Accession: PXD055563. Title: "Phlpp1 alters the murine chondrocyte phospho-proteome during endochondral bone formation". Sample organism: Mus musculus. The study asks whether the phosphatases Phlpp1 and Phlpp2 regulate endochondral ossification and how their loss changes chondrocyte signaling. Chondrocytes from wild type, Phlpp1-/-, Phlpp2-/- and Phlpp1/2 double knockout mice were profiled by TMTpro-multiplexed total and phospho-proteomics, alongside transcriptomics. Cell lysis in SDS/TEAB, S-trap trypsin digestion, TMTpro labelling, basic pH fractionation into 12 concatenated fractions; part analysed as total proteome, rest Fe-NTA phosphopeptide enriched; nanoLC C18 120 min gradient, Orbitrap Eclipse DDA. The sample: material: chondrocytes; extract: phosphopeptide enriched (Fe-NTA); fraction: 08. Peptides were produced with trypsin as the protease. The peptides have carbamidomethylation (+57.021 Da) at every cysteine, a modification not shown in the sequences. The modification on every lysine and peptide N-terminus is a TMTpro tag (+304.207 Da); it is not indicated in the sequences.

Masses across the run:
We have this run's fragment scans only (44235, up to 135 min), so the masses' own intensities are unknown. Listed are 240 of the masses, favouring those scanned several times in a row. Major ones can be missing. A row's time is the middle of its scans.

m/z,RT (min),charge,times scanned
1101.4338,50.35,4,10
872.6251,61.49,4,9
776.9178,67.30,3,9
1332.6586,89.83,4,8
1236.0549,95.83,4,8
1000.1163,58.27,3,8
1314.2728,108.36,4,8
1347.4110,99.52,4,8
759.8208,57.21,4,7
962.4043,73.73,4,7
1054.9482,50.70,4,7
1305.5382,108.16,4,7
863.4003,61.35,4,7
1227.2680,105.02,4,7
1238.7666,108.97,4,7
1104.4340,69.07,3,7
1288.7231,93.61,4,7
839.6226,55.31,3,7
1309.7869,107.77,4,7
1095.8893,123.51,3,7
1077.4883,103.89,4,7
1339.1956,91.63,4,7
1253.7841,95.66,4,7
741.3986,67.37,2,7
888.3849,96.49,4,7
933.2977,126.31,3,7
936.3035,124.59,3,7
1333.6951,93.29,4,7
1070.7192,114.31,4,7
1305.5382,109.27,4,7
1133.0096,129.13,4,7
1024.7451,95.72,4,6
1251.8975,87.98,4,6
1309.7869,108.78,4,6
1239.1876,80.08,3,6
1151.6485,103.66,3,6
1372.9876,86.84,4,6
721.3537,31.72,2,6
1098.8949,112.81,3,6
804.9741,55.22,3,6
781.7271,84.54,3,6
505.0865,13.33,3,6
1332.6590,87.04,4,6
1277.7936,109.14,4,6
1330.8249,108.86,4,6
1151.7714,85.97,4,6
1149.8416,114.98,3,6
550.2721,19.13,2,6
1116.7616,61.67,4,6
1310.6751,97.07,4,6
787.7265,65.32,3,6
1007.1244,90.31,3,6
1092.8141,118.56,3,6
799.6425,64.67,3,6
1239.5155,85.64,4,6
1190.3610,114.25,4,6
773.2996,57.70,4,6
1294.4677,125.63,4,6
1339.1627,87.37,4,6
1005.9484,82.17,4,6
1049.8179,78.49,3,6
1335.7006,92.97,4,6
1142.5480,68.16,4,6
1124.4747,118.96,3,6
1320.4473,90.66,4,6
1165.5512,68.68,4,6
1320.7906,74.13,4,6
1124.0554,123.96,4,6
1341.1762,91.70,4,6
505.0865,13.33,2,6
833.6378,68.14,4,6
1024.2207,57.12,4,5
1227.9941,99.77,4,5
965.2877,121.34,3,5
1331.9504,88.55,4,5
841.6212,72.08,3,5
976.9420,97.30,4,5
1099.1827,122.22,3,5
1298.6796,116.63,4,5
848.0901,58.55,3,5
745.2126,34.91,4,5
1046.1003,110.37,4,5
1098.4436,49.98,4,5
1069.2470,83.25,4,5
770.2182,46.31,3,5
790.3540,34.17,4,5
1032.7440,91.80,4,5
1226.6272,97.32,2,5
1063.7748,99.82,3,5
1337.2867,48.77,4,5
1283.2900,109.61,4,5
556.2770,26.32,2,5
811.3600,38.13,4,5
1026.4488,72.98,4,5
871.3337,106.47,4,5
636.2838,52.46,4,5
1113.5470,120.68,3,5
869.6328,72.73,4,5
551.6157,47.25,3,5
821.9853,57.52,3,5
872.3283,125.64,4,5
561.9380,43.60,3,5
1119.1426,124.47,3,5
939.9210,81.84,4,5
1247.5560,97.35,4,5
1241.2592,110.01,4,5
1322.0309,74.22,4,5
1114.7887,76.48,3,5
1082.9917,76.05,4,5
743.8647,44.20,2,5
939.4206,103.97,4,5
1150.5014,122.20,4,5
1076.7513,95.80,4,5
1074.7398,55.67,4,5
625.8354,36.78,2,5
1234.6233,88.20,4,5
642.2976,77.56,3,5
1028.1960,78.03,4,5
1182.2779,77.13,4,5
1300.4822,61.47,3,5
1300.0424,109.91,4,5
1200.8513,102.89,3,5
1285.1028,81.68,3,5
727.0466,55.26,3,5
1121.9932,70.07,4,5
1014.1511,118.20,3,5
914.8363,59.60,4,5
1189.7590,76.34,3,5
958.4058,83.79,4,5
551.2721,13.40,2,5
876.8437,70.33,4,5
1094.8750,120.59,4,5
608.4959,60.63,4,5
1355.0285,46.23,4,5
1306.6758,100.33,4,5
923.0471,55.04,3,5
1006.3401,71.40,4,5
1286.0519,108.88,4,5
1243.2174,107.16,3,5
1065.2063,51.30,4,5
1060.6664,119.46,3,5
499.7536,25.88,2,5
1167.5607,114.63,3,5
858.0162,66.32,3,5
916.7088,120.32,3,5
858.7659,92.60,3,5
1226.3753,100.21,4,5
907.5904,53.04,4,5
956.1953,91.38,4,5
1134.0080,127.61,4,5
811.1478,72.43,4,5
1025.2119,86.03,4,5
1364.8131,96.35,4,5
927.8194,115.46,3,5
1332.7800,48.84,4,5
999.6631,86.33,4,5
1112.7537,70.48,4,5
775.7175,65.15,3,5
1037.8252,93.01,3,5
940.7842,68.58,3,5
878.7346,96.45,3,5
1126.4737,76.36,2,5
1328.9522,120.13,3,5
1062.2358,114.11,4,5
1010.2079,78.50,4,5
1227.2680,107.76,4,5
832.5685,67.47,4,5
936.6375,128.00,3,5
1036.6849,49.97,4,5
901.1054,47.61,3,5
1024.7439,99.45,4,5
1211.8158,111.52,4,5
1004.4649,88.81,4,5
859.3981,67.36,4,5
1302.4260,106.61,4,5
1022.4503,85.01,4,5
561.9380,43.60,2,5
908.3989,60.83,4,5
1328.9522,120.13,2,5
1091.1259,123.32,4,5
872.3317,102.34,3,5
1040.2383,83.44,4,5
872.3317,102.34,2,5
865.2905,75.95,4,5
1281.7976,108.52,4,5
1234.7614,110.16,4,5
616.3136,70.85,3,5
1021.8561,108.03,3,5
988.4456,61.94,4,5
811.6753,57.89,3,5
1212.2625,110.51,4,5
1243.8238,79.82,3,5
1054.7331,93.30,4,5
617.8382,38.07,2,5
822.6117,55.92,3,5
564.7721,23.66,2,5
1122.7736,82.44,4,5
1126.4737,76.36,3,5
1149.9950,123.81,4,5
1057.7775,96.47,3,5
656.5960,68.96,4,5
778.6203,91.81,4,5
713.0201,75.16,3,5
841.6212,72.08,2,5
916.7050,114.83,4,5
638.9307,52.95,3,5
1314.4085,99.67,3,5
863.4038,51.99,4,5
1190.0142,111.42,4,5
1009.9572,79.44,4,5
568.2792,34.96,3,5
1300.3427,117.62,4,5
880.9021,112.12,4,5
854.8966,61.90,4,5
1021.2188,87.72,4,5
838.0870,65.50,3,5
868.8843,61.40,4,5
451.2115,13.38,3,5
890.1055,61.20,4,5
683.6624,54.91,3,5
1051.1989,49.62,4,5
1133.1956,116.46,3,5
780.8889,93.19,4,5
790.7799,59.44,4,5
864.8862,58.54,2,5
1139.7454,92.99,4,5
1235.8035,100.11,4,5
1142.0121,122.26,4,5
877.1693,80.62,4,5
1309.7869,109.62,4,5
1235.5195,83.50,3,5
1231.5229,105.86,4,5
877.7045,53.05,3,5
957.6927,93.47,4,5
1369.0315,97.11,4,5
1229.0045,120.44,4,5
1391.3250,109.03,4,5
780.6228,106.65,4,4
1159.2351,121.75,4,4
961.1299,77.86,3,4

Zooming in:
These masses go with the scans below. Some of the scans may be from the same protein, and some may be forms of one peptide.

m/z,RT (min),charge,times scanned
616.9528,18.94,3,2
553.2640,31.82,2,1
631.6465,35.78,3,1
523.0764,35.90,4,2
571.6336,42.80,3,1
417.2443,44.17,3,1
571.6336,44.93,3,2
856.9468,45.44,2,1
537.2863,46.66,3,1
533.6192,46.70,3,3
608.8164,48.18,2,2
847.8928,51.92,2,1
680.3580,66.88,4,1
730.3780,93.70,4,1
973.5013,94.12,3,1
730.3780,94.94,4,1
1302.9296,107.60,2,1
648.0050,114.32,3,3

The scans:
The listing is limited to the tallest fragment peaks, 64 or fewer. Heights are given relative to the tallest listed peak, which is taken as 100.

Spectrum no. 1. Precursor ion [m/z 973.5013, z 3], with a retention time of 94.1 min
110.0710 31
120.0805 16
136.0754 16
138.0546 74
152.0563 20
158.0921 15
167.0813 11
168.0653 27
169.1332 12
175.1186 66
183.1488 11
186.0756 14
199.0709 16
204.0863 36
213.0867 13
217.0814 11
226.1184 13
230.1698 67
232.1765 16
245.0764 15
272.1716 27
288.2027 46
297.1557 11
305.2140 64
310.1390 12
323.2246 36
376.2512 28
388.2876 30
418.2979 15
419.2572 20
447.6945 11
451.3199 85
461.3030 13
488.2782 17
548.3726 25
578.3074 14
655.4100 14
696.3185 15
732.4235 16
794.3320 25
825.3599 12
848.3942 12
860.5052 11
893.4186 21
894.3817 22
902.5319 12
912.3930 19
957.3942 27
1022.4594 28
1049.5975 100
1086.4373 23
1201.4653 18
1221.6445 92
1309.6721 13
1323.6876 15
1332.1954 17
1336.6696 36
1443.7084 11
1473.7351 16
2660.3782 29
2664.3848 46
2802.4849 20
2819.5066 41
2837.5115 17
Peak assignments: 1049.5975 y9; 1221.6445 y11; 175.1186 y1; 305.2140 whole tag; 288.2027 y2; 1336.6696 y12; 110.0710 imm. H; 419.2572 b1; 488.2782 b2-H3PO4; 120.0805 imm. F; 1473.7351 y13; 732.4235 y6; 158.0921 y1-NH3; 902.5319 y8
ID: NS(ph)LKEANHDGDFGITLTELR
Match probability: 0.99
Source protein: Plasma membrane calcium-transporting ATPase 1 (Atp2b1, G5E829)

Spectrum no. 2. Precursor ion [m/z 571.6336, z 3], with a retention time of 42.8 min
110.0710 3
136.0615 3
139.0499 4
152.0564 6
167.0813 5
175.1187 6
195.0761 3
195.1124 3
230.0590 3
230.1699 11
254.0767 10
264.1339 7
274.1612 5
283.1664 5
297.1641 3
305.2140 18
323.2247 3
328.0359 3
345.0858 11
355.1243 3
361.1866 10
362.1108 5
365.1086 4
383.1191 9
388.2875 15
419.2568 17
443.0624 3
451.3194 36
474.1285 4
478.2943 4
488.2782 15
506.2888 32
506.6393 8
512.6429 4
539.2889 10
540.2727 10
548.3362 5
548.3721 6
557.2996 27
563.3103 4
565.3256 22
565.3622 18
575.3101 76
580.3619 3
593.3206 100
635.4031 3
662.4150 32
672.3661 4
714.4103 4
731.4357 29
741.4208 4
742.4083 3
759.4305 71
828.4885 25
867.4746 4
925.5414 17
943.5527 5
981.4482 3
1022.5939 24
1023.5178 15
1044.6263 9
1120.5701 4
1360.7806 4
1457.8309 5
Peak assignments: 593.3206 b3; 575.3101 b3-H2O; 451.3194 y1; 506.2888 b2; 662.4150 y3; 731.4357 y4-H3PO4; 828.4885 y5-H3PO4; 1022.5939 y7-H3PO4; 565.3256 a3; 565.3622 y2; 305.2140 whole tag; 419.2568 b1; 925.5414 y6-H3PO4; 488.2782 b2-H2O; 1023.5178 y6; 548.3362 y2-NH3; 362.1108 int(PPS(ph)); 672.3661 b4-H2O; 1120.5701 y7; 478.2943 a2; 195.1124 int(PP)
ID: NSSPPPS(ph)PNK
Match probability: 0.99
Source protein: Plasma membrane calcium-transporting ATPase 1 (Atp2b1, G5E829)

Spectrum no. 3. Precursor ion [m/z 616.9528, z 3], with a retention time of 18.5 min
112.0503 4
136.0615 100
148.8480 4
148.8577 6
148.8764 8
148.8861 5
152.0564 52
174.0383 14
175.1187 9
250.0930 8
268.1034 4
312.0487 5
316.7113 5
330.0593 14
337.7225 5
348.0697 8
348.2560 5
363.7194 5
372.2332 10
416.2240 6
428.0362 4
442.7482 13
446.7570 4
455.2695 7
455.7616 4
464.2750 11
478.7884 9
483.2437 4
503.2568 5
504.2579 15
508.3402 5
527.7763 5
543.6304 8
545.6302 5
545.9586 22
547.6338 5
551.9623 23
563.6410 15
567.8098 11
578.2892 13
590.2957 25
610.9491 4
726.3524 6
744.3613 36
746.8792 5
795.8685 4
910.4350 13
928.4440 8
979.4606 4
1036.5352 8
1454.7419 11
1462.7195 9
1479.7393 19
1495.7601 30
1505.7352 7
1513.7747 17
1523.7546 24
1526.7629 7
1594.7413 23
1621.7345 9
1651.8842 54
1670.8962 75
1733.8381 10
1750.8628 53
Peak assignments: 744.3613 y8; 504.2579 b6-H3PO4++; 910.4350 y10-H3PO4; 372.2332 b4-H3PO4++; 175.1187 y1; 726.3524 y8-H2O; 416.2240 y4; 337.7225 b3++; 503.2568 y5; 610.9491 parent-H2O+++
ID: GRRS(ph)PS(ph)PGSSPSGR
Match probability: 0.90
Source protein: Mitogen-activated protein kinase kinase kinase 1 (Map3k1, P53349)

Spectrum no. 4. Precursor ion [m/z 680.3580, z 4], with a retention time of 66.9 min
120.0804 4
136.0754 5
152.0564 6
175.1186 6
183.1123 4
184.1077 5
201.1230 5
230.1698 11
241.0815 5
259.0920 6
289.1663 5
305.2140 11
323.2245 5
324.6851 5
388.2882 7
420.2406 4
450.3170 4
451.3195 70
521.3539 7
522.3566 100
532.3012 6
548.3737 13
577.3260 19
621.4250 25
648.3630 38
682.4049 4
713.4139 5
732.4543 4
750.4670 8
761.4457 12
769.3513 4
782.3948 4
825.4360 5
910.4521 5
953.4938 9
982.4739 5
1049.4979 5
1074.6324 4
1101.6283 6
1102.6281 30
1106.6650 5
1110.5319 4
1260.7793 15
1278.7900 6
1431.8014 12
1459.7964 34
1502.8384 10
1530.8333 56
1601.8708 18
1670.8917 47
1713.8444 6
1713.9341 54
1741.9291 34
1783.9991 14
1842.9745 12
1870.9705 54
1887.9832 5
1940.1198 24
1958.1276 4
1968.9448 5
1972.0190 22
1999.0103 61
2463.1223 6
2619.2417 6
Peak assignments: 522.3566 y2; 451.3195 y1; 1530.8333 b12; 1870.9705 b16-H3PO4; 1670.8917 b14-H3PO4; 648.3630 b4; 1459.7964 b11; 1741.9291 b15-H3PO4; 1102.6281 b8; 621.4250 y3; 577.3260 b3; 1601.8708 b13; 761.4457 b5; 1431.8014 a11; 305.2140 whole tag; 1502.8384 a12; 750.4670 y4; 259.0920 int(EE); 1049.4979 b17++; 241.0815 int(EE-H2O); 136.0754 imm. Y; 1968.9448 b16; 1074.6324 a8; 732.4543 y4-H2O
ID: SQGAIQGRPPYAAS(ph)AEEVAK
Match probability: 0.99
Source protein: Constitutive coactivator of PPAR-gamma-like protein 1 (FAM120A, Q6A0A9)

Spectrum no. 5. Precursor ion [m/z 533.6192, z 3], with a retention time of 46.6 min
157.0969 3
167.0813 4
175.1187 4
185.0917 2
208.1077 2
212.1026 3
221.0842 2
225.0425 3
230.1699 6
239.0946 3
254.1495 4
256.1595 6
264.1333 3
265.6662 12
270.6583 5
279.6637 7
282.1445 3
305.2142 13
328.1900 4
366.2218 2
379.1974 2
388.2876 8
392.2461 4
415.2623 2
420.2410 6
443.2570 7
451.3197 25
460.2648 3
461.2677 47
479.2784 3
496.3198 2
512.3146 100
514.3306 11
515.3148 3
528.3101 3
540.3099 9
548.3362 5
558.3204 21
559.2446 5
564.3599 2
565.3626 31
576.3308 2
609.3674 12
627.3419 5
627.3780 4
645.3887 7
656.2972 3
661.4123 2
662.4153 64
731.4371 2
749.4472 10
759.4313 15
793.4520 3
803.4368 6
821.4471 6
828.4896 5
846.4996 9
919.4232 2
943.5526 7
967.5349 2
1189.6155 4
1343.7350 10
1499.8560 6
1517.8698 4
Against scan 2, this peptide measures about 114.04 Da lighter. Shared peaks include that scan's y1, y2 and y3. Shifted by that mass: scan 2's b2 to 392.2461 (b1 here).
Peak assignments: 662.4153 y3; 461.2677 b2-H3PO4; 565.3626 y2; 451.3197 y1; 558.3204 b3-H3PO4; 305.2142 whole tag; 749.4472 y4; 846.4996 y5; 645.3887 y3-NH3; 943.5526 y6; 548.3362 y2-NH3; 559.2446 b2; 828.4896 y5-H2O; 392.2461 b1; 167.0813 int(PS-H2O); 656.2972 b3; 282.1445 int(PPS); 264.1333 int(PPS-H2O); 212.1026 int(PN); 157.0969 int(PS-CO); 731.4371 y4-H2O; 366.2218 y4-H2O++; 919.4232 b6-H2O; 185.0917 int(PS); 379.1974 int(PPPS)
ID: SS(ph)PPPSPNK
Match probability: 0.98
Source protein: Plasma membrane calcium-transporting ATPase 1 (Atp2b1, G5E829)

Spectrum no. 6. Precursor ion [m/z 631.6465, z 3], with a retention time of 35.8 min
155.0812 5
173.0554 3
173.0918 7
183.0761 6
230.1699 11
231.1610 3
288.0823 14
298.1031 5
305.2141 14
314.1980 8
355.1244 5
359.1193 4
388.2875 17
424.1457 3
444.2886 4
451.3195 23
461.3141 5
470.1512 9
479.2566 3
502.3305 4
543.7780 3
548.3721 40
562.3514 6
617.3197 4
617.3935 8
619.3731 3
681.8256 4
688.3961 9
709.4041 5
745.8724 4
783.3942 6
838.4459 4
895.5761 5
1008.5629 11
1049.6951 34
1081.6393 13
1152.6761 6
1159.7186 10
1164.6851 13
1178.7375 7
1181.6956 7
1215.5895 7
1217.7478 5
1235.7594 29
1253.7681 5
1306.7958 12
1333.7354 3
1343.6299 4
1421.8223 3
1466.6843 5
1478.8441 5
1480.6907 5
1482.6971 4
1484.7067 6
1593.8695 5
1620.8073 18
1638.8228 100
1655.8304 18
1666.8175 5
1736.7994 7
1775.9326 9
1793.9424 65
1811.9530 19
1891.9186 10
Peak assignments: 451.3195 y1; 305.2141 whole tag; 314.1980 b3-H3PO4++; 1215.5895 b9-H3PO4; 562.3514 y2-H2O; 709.4041 y3; 461.3141 b1; 838.4459 y4; 479.2566 b7-H3PO4++; 543.7780 b8-H3PO4++; 231.1610 b1++
ID: RPS(ph)SGGEEEEK
Match probability: 0.85
Close rivals: RPSS(ph)GGEEEEK (prob. 0.05)
Source protein: Cell cycle and apoptosis regulator protein 2 (Ccar2, Q8VDP4)

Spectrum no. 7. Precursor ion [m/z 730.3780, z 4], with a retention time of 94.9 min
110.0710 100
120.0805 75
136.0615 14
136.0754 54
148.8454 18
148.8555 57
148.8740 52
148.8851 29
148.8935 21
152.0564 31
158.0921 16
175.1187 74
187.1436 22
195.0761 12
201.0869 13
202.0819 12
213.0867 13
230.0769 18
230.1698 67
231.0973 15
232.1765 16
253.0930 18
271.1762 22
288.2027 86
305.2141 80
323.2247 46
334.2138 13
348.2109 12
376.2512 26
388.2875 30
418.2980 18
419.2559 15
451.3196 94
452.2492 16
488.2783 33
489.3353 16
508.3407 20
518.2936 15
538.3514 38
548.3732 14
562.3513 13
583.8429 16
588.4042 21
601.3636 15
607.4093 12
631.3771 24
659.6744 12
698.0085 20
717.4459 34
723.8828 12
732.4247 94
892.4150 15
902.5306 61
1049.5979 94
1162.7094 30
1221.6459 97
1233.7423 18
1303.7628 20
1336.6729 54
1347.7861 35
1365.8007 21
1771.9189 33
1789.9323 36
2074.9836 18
Same neutral mass as scan 1, in a different charge state. Recurring here: scan 1's b1, y1, y2, y6, y8, y9, y11 and y12.
Peak assignments: 110.0710 imm. H; 1221.6459 y11; 732.4247 y6; 1049.5979 y9; 288.2027 y2; 305.2141 whole tag; 120.0805 imm. F; 175.1187 y1; 902.5306 y8; 1336.6729 y12; 1347.7861 b7-H3PO4; 488.2783 b2-H3PO4; 1771.9189 b11-H3PO4; 1162.7094 b5-H3PO4; 631.3771 y5; 271.1762 y2-NH3; 253.0930 int(HD); 1233.7423 b6-H3PO4; 158.0921 y1-NH3; 518.2936 y4; 231.0973 int(TE); 601.3636 b3-H3PO4; 419.2559 b1; 213.0867 int(TE-H2O); 562.3513 int(KE); 201.0869 int(EA)
ID: NS(ph)LKEANHDGDFGITLTELR
Match probability: 0.99
Source protein: Plasma membrane calcium-transporting ATPase 1 (Atp2b1, G5E829)

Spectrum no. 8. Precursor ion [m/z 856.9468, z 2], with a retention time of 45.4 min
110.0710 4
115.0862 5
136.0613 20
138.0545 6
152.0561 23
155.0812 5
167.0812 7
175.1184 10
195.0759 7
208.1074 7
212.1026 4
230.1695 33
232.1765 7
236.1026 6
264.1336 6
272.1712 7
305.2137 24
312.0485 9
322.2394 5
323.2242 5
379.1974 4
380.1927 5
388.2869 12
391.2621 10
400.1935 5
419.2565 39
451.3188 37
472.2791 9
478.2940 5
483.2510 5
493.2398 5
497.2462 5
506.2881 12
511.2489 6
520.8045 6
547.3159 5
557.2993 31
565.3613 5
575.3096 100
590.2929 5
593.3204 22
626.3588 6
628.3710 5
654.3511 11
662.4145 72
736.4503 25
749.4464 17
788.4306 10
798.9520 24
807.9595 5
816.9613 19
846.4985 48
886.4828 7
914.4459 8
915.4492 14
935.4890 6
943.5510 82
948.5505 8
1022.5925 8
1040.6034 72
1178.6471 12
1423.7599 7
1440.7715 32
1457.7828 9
The same neutral mass as scan 2, at another charge, but 3 min later. A modification may sit on another residue here, which would move the fragments between the two sites. The peaks in common include that scan's b1, b2, y1, y2 and y3.
Peak assignments: 575.3096 b3-H3PO4; 943.5510 y6; 1040.6034 y7; 662.4145 y3; 846.4985 y5; 419.2565 b1; 451.3188 y1; 305.2137 whole tag; 749.4464 y4; 506.2881 b2; 391.2621 a1; 472.2791 y6++; 1022.5925 y7-H2O; 520.8045 y7++; 590.2929 int(PPPSPN); 807.9595 parent-H3PO4++; 493.2398 int(PPSPN); 478.2940 a2; 565.3613 y2; 379.1974 int(PPPS); 212.1026 int(PN)
ID: NSS(ph)PPPSPNK
Match probability: 0.99
Source protein: Plasma membrane calcium-transporting ATPase 1 (Atp2b1, G5E829)

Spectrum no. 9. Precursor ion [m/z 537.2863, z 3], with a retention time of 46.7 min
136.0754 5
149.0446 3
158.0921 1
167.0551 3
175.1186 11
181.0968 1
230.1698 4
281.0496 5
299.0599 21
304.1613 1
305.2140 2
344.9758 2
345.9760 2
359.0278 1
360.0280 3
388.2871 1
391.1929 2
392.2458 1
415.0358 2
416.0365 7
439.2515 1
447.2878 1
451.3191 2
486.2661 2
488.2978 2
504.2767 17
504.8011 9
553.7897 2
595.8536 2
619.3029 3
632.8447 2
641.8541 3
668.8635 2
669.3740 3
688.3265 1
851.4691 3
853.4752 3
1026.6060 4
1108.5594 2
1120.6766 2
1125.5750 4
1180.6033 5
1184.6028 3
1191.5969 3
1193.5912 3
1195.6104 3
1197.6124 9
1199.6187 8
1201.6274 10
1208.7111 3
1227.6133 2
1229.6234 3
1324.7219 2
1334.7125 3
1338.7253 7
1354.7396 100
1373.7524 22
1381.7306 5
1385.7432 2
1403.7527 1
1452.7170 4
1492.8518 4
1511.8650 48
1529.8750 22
Peak assignments: 504.2767 y4; 175.1186 y1; 504.8011 b4-H3PO4++; 669.3740 b7-H3PO4++; 619.3029 y5; 1208.7111 b6-H3PO4; 305.2140 whole tag; 391.1929 y3; 553.7897 b4++; 486.2661 y4-H2O; 158.0921 y1-NH3; 447.2878 b3-H3PO4++; 304.1613 y2; 392.2458 b1; 688.3265 y6-H3PO4
ID: SKS(ph)DLSER
Match probability: 0.95
Source protein: Protein FAM110A (Fam110a, Q8R184)

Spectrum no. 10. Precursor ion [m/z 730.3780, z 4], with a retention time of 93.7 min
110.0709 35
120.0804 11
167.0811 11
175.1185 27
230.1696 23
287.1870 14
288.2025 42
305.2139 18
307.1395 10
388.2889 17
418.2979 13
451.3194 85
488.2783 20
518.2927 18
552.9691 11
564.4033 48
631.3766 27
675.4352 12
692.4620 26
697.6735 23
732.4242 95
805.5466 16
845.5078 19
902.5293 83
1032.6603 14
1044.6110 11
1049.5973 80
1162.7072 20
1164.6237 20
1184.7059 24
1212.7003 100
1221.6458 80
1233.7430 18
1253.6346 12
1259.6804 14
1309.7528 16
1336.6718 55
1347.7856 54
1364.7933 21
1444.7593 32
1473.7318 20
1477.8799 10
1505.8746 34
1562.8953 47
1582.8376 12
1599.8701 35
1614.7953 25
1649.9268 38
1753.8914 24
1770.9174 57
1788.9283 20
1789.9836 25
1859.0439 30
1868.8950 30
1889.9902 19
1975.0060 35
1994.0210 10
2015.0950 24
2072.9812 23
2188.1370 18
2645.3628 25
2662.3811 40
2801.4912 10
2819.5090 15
The same precursor as scan 7. Shared peaks include that scan's y2, y4, y5, y6, y8, y9, y11 and y12.
Peak assignments: 732.4242 y6; 902.5293 y8; 1221.6458 y11; 1049.5973 y9; 1336.6718 y12; 1347.7856 b7-H3PO4; 288.2025 y2; 110.0709 imm. H; 1599.8701 b9-H3PO4; 175.1185 y1; 631.3766 y5; 1473.7318 y13; 1164.6237 y10; 1162.7072 b5-H3PO4; 488.2783 b2-H3PO4; 845.5078 y7; 518.2927 y4; 305.2139 whole tag; 1233.7430 b6-H3PO4; 675.4352 int(LKE); 120.0804 imm. F
ID: NS(ph)LKEANHDGDFGITLTELR
Match probability: 0.99
Source protein: Plasma membrane calcium-transporting ATPase 1 (Atp2b1, G5E829)

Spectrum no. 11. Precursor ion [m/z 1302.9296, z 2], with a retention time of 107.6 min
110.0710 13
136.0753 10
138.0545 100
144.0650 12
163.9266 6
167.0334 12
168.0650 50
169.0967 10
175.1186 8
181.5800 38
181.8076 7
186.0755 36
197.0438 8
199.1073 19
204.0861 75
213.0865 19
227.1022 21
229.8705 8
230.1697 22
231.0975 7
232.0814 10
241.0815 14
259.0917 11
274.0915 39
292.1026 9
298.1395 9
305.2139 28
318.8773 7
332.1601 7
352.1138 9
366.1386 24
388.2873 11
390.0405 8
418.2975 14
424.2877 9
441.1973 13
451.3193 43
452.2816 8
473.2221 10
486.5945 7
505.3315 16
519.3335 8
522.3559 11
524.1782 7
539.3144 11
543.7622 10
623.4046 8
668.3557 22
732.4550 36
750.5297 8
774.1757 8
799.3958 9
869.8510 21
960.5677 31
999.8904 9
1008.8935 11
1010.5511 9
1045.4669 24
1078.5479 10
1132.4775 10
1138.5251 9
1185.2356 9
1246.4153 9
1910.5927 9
Peak assignments: none made
ID: unknown

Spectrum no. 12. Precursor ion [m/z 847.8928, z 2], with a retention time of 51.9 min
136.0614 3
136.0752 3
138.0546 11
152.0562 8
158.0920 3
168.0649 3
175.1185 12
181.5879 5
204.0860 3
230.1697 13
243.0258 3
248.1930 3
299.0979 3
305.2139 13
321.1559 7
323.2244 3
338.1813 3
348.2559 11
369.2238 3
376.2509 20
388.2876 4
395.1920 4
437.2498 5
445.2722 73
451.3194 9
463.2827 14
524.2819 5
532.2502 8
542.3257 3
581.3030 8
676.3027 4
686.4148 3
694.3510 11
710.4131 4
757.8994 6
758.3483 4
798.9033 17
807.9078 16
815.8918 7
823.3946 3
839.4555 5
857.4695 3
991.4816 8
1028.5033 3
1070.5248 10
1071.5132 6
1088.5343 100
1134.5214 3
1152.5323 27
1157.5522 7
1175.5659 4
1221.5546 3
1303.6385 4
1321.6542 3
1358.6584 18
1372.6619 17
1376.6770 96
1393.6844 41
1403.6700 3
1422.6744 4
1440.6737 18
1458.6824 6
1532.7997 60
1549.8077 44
Peak assignments: 1088.5343 y10-CH4SO; 445.2722 b2-H3PO4; 1152.5323 y10; 376.2509 b1; 798.9033 parent-H3PO4++; 305.2139 whole tag; 175.1185 y1; 694.3510 y6-CH4SO; 348.2559 a1; 991.4816 y9-CH4SO; 321.1559 y2-NH3; 815.8918 parent-CH4SO++; 839.4555 b6-H3PO4; 524.2819 y4; 437.2498 y3; 758.3483 y6; 395.1920 int(PPAE); 710.4131 b5-H3PO4; 1422.6744 b11-H3PO4; 542.3257 b3-H3PO4; 158.0920 y1-NH3; 1134.5214 y10-H2O; 338.1813 y2; 1221.5546 y11-H3PO4; 823.3946 y7-CH4SO; 136.0752 imm. Y
ID: AS(ph)PPAESM(ox)SVYR
Match probability: 0.99
Source protein: Protein TANC2 (Tanc2, A2A690)

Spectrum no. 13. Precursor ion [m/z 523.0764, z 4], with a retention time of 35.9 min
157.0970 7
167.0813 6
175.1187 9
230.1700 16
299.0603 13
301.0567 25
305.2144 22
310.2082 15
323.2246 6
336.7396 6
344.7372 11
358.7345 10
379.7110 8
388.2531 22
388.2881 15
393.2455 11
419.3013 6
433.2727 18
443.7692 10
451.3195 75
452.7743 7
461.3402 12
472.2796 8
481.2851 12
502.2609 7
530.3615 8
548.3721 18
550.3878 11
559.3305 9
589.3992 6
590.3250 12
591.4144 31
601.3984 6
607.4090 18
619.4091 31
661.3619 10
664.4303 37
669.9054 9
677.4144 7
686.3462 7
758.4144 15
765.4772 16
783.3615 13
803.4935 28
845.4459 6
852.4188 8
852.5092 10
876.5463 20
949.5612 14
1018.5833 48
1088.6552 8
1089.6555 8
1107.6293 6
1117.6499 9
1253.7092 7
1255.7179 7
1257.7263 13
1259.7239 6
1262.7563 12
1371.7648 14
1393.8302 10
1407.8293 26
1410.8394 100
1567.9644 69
Peak assignments: none made
ID: no confident match

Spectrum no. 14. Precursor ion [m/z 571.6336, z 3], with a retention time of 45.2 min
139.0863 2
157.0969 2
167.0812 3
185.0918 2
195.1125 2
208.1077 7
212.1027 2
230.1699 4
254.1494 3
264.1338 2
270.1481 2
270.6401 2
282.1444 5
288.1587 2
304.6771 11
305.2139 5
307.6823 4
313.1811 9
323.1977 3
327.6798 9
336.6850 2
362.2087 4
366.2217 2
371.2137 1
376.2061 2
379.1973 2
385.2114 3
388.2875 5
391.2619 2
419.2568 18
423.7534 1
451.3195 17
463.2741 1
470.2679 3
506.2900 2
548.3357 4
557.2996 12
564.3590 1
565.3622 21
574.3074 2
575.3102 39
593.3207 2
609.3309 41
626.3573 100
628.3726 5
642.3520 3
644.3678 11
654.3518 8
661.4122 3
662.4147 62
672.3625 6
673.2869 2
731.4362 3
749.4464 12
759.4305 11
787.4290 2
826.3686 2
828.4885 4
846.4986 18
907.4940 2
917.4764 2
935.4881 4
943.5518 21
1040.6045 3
The same precursor as scan 2, but 2 min later. A modification may sit on another residue here, which would move the fragments between the two sites. The peaks in common include scan 2's b1, b2, y1, y2 and y3.
Peak assignments: 662.4147 y3; 575.3102 b3-H3PO4; 943.5518 y6; 565.3622 y2; 846.4986 y5; 419.2568 b1; 451.3195 y1; 749.4464 y4; 672.3625 b4-H3PO4; 305.2139 whole tag; 282.1444 int(PPS); 548.3357 y2-NH3; 828.4885 y5-H2O; 1040.6045 y7; 323.1977 y3-NH3++; 167.0812 int(PS-H2O); 731.4362 y4-H2O; 506.2900 b2; 264.1338 int(PPS-H2O); 366.2217 y4-H2O++; 195.1125 int(PP); 212.1027 int(PN); 157.0969 int(PS-CO); 185.0918 int(PS); 379.1973 int(PPPS); 391.2619 a1; 673.2869 b3; 423.7534 y5++; 463.2741 y6-H2O++
ID: NSS(ph)PPPSPNK
Match probability: 0.98
Source protein: Plasma membrane calcium-transporting ATPase 1 (Atp2b1, G5E829)

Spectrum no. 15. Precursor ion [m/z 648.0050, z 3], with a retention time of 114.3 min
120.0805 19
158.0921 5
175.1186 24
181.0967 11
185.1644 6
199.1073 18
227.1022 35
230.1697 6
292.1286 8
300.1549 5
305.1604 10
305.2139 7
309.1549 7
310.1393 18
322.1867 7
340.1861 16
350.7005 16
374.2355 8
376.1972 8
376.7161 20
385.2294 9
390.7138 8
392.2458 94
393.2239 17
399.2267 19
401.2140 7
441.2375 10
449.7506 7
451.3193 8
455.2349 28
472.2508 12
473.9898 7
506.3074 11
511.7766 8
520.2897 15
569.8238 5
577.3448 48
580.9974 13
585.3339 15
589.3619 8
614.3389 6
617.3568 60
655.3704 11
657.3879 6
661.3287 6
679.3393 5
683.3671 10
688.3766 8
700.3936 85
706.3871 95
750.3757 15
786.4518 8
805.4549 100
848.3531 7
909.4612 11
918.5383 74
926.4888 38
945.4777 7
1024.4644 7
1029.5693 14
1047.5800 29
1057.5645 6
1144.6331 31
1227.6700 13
Peak assignments: 805.4549 y7; 706.3871 y6; 392.2458 b1; 700.3936 b4-H3PO4; 918.5383 y8; 617.3568 b3; 577.3448 y5; 926.4888 b6-H3PO4; 227.1022 int(PE); 1144.6331 y10; 1047.5800 y9; 175.1186 y1; 120.0805 imm. F; 199.1073 int(PE-CO); 393.2239 y3; 340.1861 int(PEL); 1029.5693 y9-H2O; 1227.6700 y11-H3PO4; 506.3074 y4; 305.1604 y2-NH3; 376.1972 y3-NH3; 589.3619 a3; 688.3766 y6-H2O; 1024.4644 b6; 322.1867 y2; 305.2139 whole tag; 614.3389 y11-H3PO4++; 300.1549 int(VEA); 158.0921 y1-NH3
ID: SPQT(ph)PELVEALAFR
Match probability: 0.99
Source protein: Constitutive coactivator of PPAR-gamma-like protein 1 (FAM120A, Q6A0A9)

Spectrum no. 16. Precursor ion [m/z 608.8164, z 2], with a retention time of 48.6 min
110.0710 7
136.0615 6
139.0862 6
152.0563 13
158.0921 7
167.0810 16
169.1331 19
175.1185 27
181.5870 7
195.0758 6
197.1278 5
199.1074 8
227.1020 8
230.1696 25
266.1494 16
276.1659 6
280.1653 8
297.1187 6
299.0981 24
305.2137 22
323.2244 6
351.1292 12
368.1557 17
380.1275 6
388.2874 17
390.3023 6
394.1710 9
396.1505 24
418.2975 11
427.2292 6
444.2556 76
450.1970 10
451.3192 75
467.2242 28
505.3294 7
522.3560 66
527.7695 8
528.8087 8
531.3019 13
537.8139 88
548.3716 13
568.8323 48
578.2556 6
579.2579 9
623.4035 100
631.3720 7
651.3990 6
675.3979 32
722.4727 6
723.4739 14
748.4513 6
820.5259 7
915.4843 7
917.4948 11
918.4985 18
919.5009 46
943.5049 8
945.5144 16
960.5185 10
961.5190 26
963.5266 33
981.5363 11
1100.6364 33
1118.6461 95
Peak assignments: 444.2556 y4; 675.3979 b4-H3PO4; 175.1185 y1; 305.2137 whole tag; 418.2975 b1; 505.3294 b2; 158.0921 y1-NH3; 390.3023 a1; 276.1659 y2; 427.2292 y4-NH3
ID: LSTS(ph)PATR
Match probability: 0.80
Close rivals: LST(ph)SPATR (prob. 0.10)
Source protein: Transcription factor 20 (Tcf20, Q9EPQ8)

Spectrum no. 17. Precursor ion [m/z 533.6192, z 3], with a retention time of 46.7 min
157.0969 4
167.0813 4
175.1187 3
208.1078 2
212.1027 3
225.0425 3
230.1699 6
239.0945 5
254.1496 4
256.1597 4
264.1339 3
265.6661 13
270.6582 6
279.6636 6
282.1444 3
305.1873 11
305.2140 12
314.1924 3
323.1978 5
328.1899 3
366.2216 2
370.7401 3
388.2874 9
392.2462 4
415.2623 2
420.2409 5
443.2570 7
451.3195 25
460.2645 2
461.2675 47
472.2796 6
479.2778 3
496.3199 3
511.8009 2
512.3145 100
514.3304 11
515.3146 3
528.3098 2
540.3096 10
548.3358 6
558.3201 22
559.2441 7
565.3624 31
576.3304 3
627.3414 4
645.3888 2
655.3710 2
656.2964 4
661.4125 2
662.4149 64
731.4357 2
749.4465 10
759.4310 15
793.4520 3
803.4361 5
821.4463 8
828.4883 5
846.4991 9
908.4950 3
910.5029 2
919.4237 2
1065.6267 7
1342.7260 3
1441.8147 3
The same precursor as scan 5 and at about the same time. The peaks in common include that scan's b1, b2, b3, y1, y2, y3, y4 and y5.
Peak assignments: 662.4149 y3; 461.2675 b2-H3PO4; 565.3624 y2; 451.3195 y1; 558.3201 b3-H3PO4; 305.2140 whole tag; 749.4465 y4; 846.4991 y5; 559.2441 b2; 472.2796 y6++; 548.3358 y2-NH3; 828.4883 y5-H2O; 323.1978 y3-NH3++; 656.2964 b3; 392.2462 b1; 282.1444 int(PPS); 264.1339 int(PPS-H2O); 212.1027 int(PN); 731.4357 y4-H2O; 645.3888 y3-NH3; 366.2216 y4-H2O++; 919.4237 b6-H2O; 655.3710 b4-H3PO4; 511.8009 y7-H2O++
ID: SS(ph)PPPSPNK
Match probability: 0.98
Source protein: Plasma membrane calcium-transporting ATPase 1 (Atp2b1, G5E829)

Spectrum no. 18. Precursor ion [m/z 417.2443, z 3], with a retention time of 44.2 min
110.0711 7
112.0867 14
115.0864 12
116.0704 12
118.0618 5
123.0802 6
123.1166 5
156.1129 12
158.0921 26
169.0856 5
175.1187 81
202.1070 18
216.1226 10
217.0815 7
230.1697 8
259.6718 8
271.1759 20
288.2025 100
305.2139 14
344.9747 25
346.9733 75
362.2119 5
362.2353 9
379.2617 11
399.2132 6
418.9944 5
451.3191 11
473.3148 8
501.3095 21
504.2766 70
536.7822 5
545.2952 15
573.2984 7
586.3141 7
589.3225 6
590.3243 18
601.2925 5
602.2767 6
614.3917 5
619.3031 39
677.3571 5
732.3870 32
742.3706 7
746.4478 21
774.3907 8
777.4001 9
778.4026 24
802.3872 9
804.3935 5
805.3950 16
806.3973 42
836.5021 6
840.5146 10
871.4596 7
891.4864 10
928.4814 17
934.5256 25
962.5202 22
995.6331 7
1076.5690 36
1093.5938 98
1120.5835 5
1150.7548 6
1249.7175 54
Peak assignments: 288.2025 y2; 175.1187 y1; 504.2766 y4; 1249.7175 parent; 619.3031 y5; 732.3870 y6; 158.0921 y1-NH3; 934.5256 a6; 962.5202 b6; 501.3095 b2-NH3; 746.4478 b4; 271.1759 y2-NH3; 112.0867 imm. R-NH3; 305.2139 whole tag; 362.2353 b1; 259.6718 b2++; 871.4596 y7-NH3; 602.2767 y5-NH3; 614.3917 b3-NH3; 601.2925 y5-H2O
ID: GRLDSELR
Match probability: 0.99
Source protein: Keratin, type II cytoskeletal 6B (KRT6B, P04259, Homo sapiens) (or a close relative), a common contaminant

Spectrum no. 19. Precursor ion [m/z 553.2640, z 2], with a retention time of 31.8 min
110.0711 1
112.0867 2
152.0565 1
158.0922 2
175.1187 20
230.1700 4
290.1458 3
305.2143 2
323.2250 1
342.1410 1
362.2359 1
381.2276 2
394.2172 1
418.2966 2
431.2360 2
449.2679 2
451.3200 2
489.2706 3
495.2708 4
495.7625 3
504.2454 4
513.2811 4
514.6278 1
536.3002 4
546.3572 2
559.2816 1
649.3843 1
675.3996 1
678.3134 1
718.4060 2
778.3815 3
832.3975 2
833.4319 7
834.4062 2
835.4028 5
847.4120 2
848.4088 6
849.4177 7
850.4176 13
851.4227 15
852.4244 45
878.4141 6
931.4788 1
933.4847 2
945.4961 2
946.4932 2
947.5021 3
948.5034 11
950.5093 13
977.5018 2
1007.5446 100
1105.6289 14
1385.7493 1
Peak assignments: 175.1187 y1; 833.4319 b6-H3PO4; 536.3002 b3; 290.1458 y2; 305.2143 whole tag; 158.0922 y1-NH3; 449.2679 b2; 718.4060 b5-H3PO4; 112.0867 imm. R-NH3; 649.3843 b4; 362.2359 b1; 559.2816 y5-H3PO4
ID: GSSLS(ph)DR
Match probability: 0.90
Source protein: Cytoplasmic dynein 2 intermediate chain 1 (Dync2i1, Q8C761)

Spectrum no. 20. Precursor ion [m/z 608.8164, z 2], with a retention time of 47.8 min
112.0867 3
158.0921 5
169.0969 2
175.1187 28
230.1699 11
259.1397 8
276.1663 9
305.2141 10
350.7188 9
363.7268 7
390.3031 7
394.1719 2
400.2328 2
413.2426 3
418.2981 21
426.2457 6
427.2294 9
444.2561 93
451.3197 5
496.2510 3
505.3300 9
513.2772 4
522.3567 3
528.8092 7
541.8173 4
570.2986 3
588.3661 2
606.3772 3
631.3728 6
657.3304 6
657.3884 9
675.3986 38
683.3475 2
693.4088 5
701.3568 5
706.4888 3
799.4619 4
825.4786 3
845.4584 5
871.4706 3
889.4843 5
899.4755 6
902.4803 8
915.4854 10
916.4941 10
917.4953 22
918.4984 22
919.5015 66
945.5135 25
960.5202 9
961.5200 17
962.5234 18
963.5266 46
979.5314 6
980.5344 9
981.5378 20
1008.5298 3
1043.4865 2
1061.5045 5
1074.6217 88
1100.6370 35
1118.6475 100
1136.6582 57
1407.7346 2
Peak assignments: 444.2561 y4; 675.3986 b4-H3PO4; 175.1187 y1; 418.2981 b1; 305.2141 whole tag; 427.2294 y4-NH3; 276.1663 y2; 505.3300 b2; 259.1397 y2-NH3; 390.3031 a1; 426.2457 y4-H2O; 701.3568 y7-H3PO4; 158.0921 y1-NH3; 513.2772 y5-H3PO4; 606.3772 b3; 112.0867 imm. R-NH3; 588.3661 b3-H2O
ID: LSTS(ph)PATR
Match probability: 0.99
Source protein: Transcription factor 20 (Tcf20, Q9EPQ8)

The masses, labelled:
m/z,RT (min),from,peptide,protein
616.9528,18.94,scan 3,GRRS(ph)PS(ph)PGSSPSGR,Map3k1
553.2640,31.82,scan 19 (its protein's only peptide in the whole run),GSSLS(ph)DR,Dync2i1 (rests on one peptide)
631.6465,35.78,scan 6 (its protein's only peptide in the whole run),RPS(ph)SGGEEEEK (site uncertain),Ccar2 (rests on one peptide)
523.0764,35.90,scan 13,unknown,-
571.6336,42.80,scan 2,NSSPPPS(ph)PNK,Atp2b1
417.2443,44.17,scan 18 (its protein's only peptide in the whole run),GRLDSELR,"KRT6B of Homo sapiens (or a close relative), a contaminant (rests on one peptide)"
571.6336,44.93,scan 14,NSS(ph)PPPSPNK,Atp2b1
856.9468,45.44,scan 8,NSS(ph)PPPSPNK,Atp2b1
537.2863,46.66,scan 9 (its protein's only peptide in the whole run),SKS(ph)DLSER,Fam110a (rests on one peptide)
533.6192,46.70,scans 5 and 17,SS(ph)PPPSPNK,Atp2b1
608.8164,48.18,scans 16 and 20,LSTS(ph)PATR,Tcf20
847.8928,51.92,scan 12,AS(ph)PPAESM(ox)SVYR,Tanc2
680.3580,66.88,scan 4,SQGAIQGRPPYAAS(ph)AEEVAK,FAM120A
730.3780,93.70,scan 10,NS(ph)LKEANHDGDFGITLTELR,Atp2b1
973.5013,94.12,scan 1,NS(ph)LKEANHDGDFGITLTELR,Atp2b1
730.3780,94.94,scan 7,NS(ph)LKEANHDGDFGITLTELR,Atp2b1
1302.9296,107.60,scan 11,unknown,-
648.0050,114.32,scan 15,SPQT(ph)PELVEALAFR,FAM120A

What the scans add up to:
- Scans 1, 2, 5, 7, 8, 10, 14 and 17: 3 peptides of Plasma membrane calcium-transporting ATPase 1 (Atp2b1, G5E829). These scans cover residues 16-35 and 1176-1185 of its 1220 residues.
- Scans 4 and 15: 2 peptides of Constitutive coactivator of PPAR-gamma-like protein 1 (FAM120A, Q6A0A9). These scans cover residues 650-663 and 1008-1027 of its 1112 residues.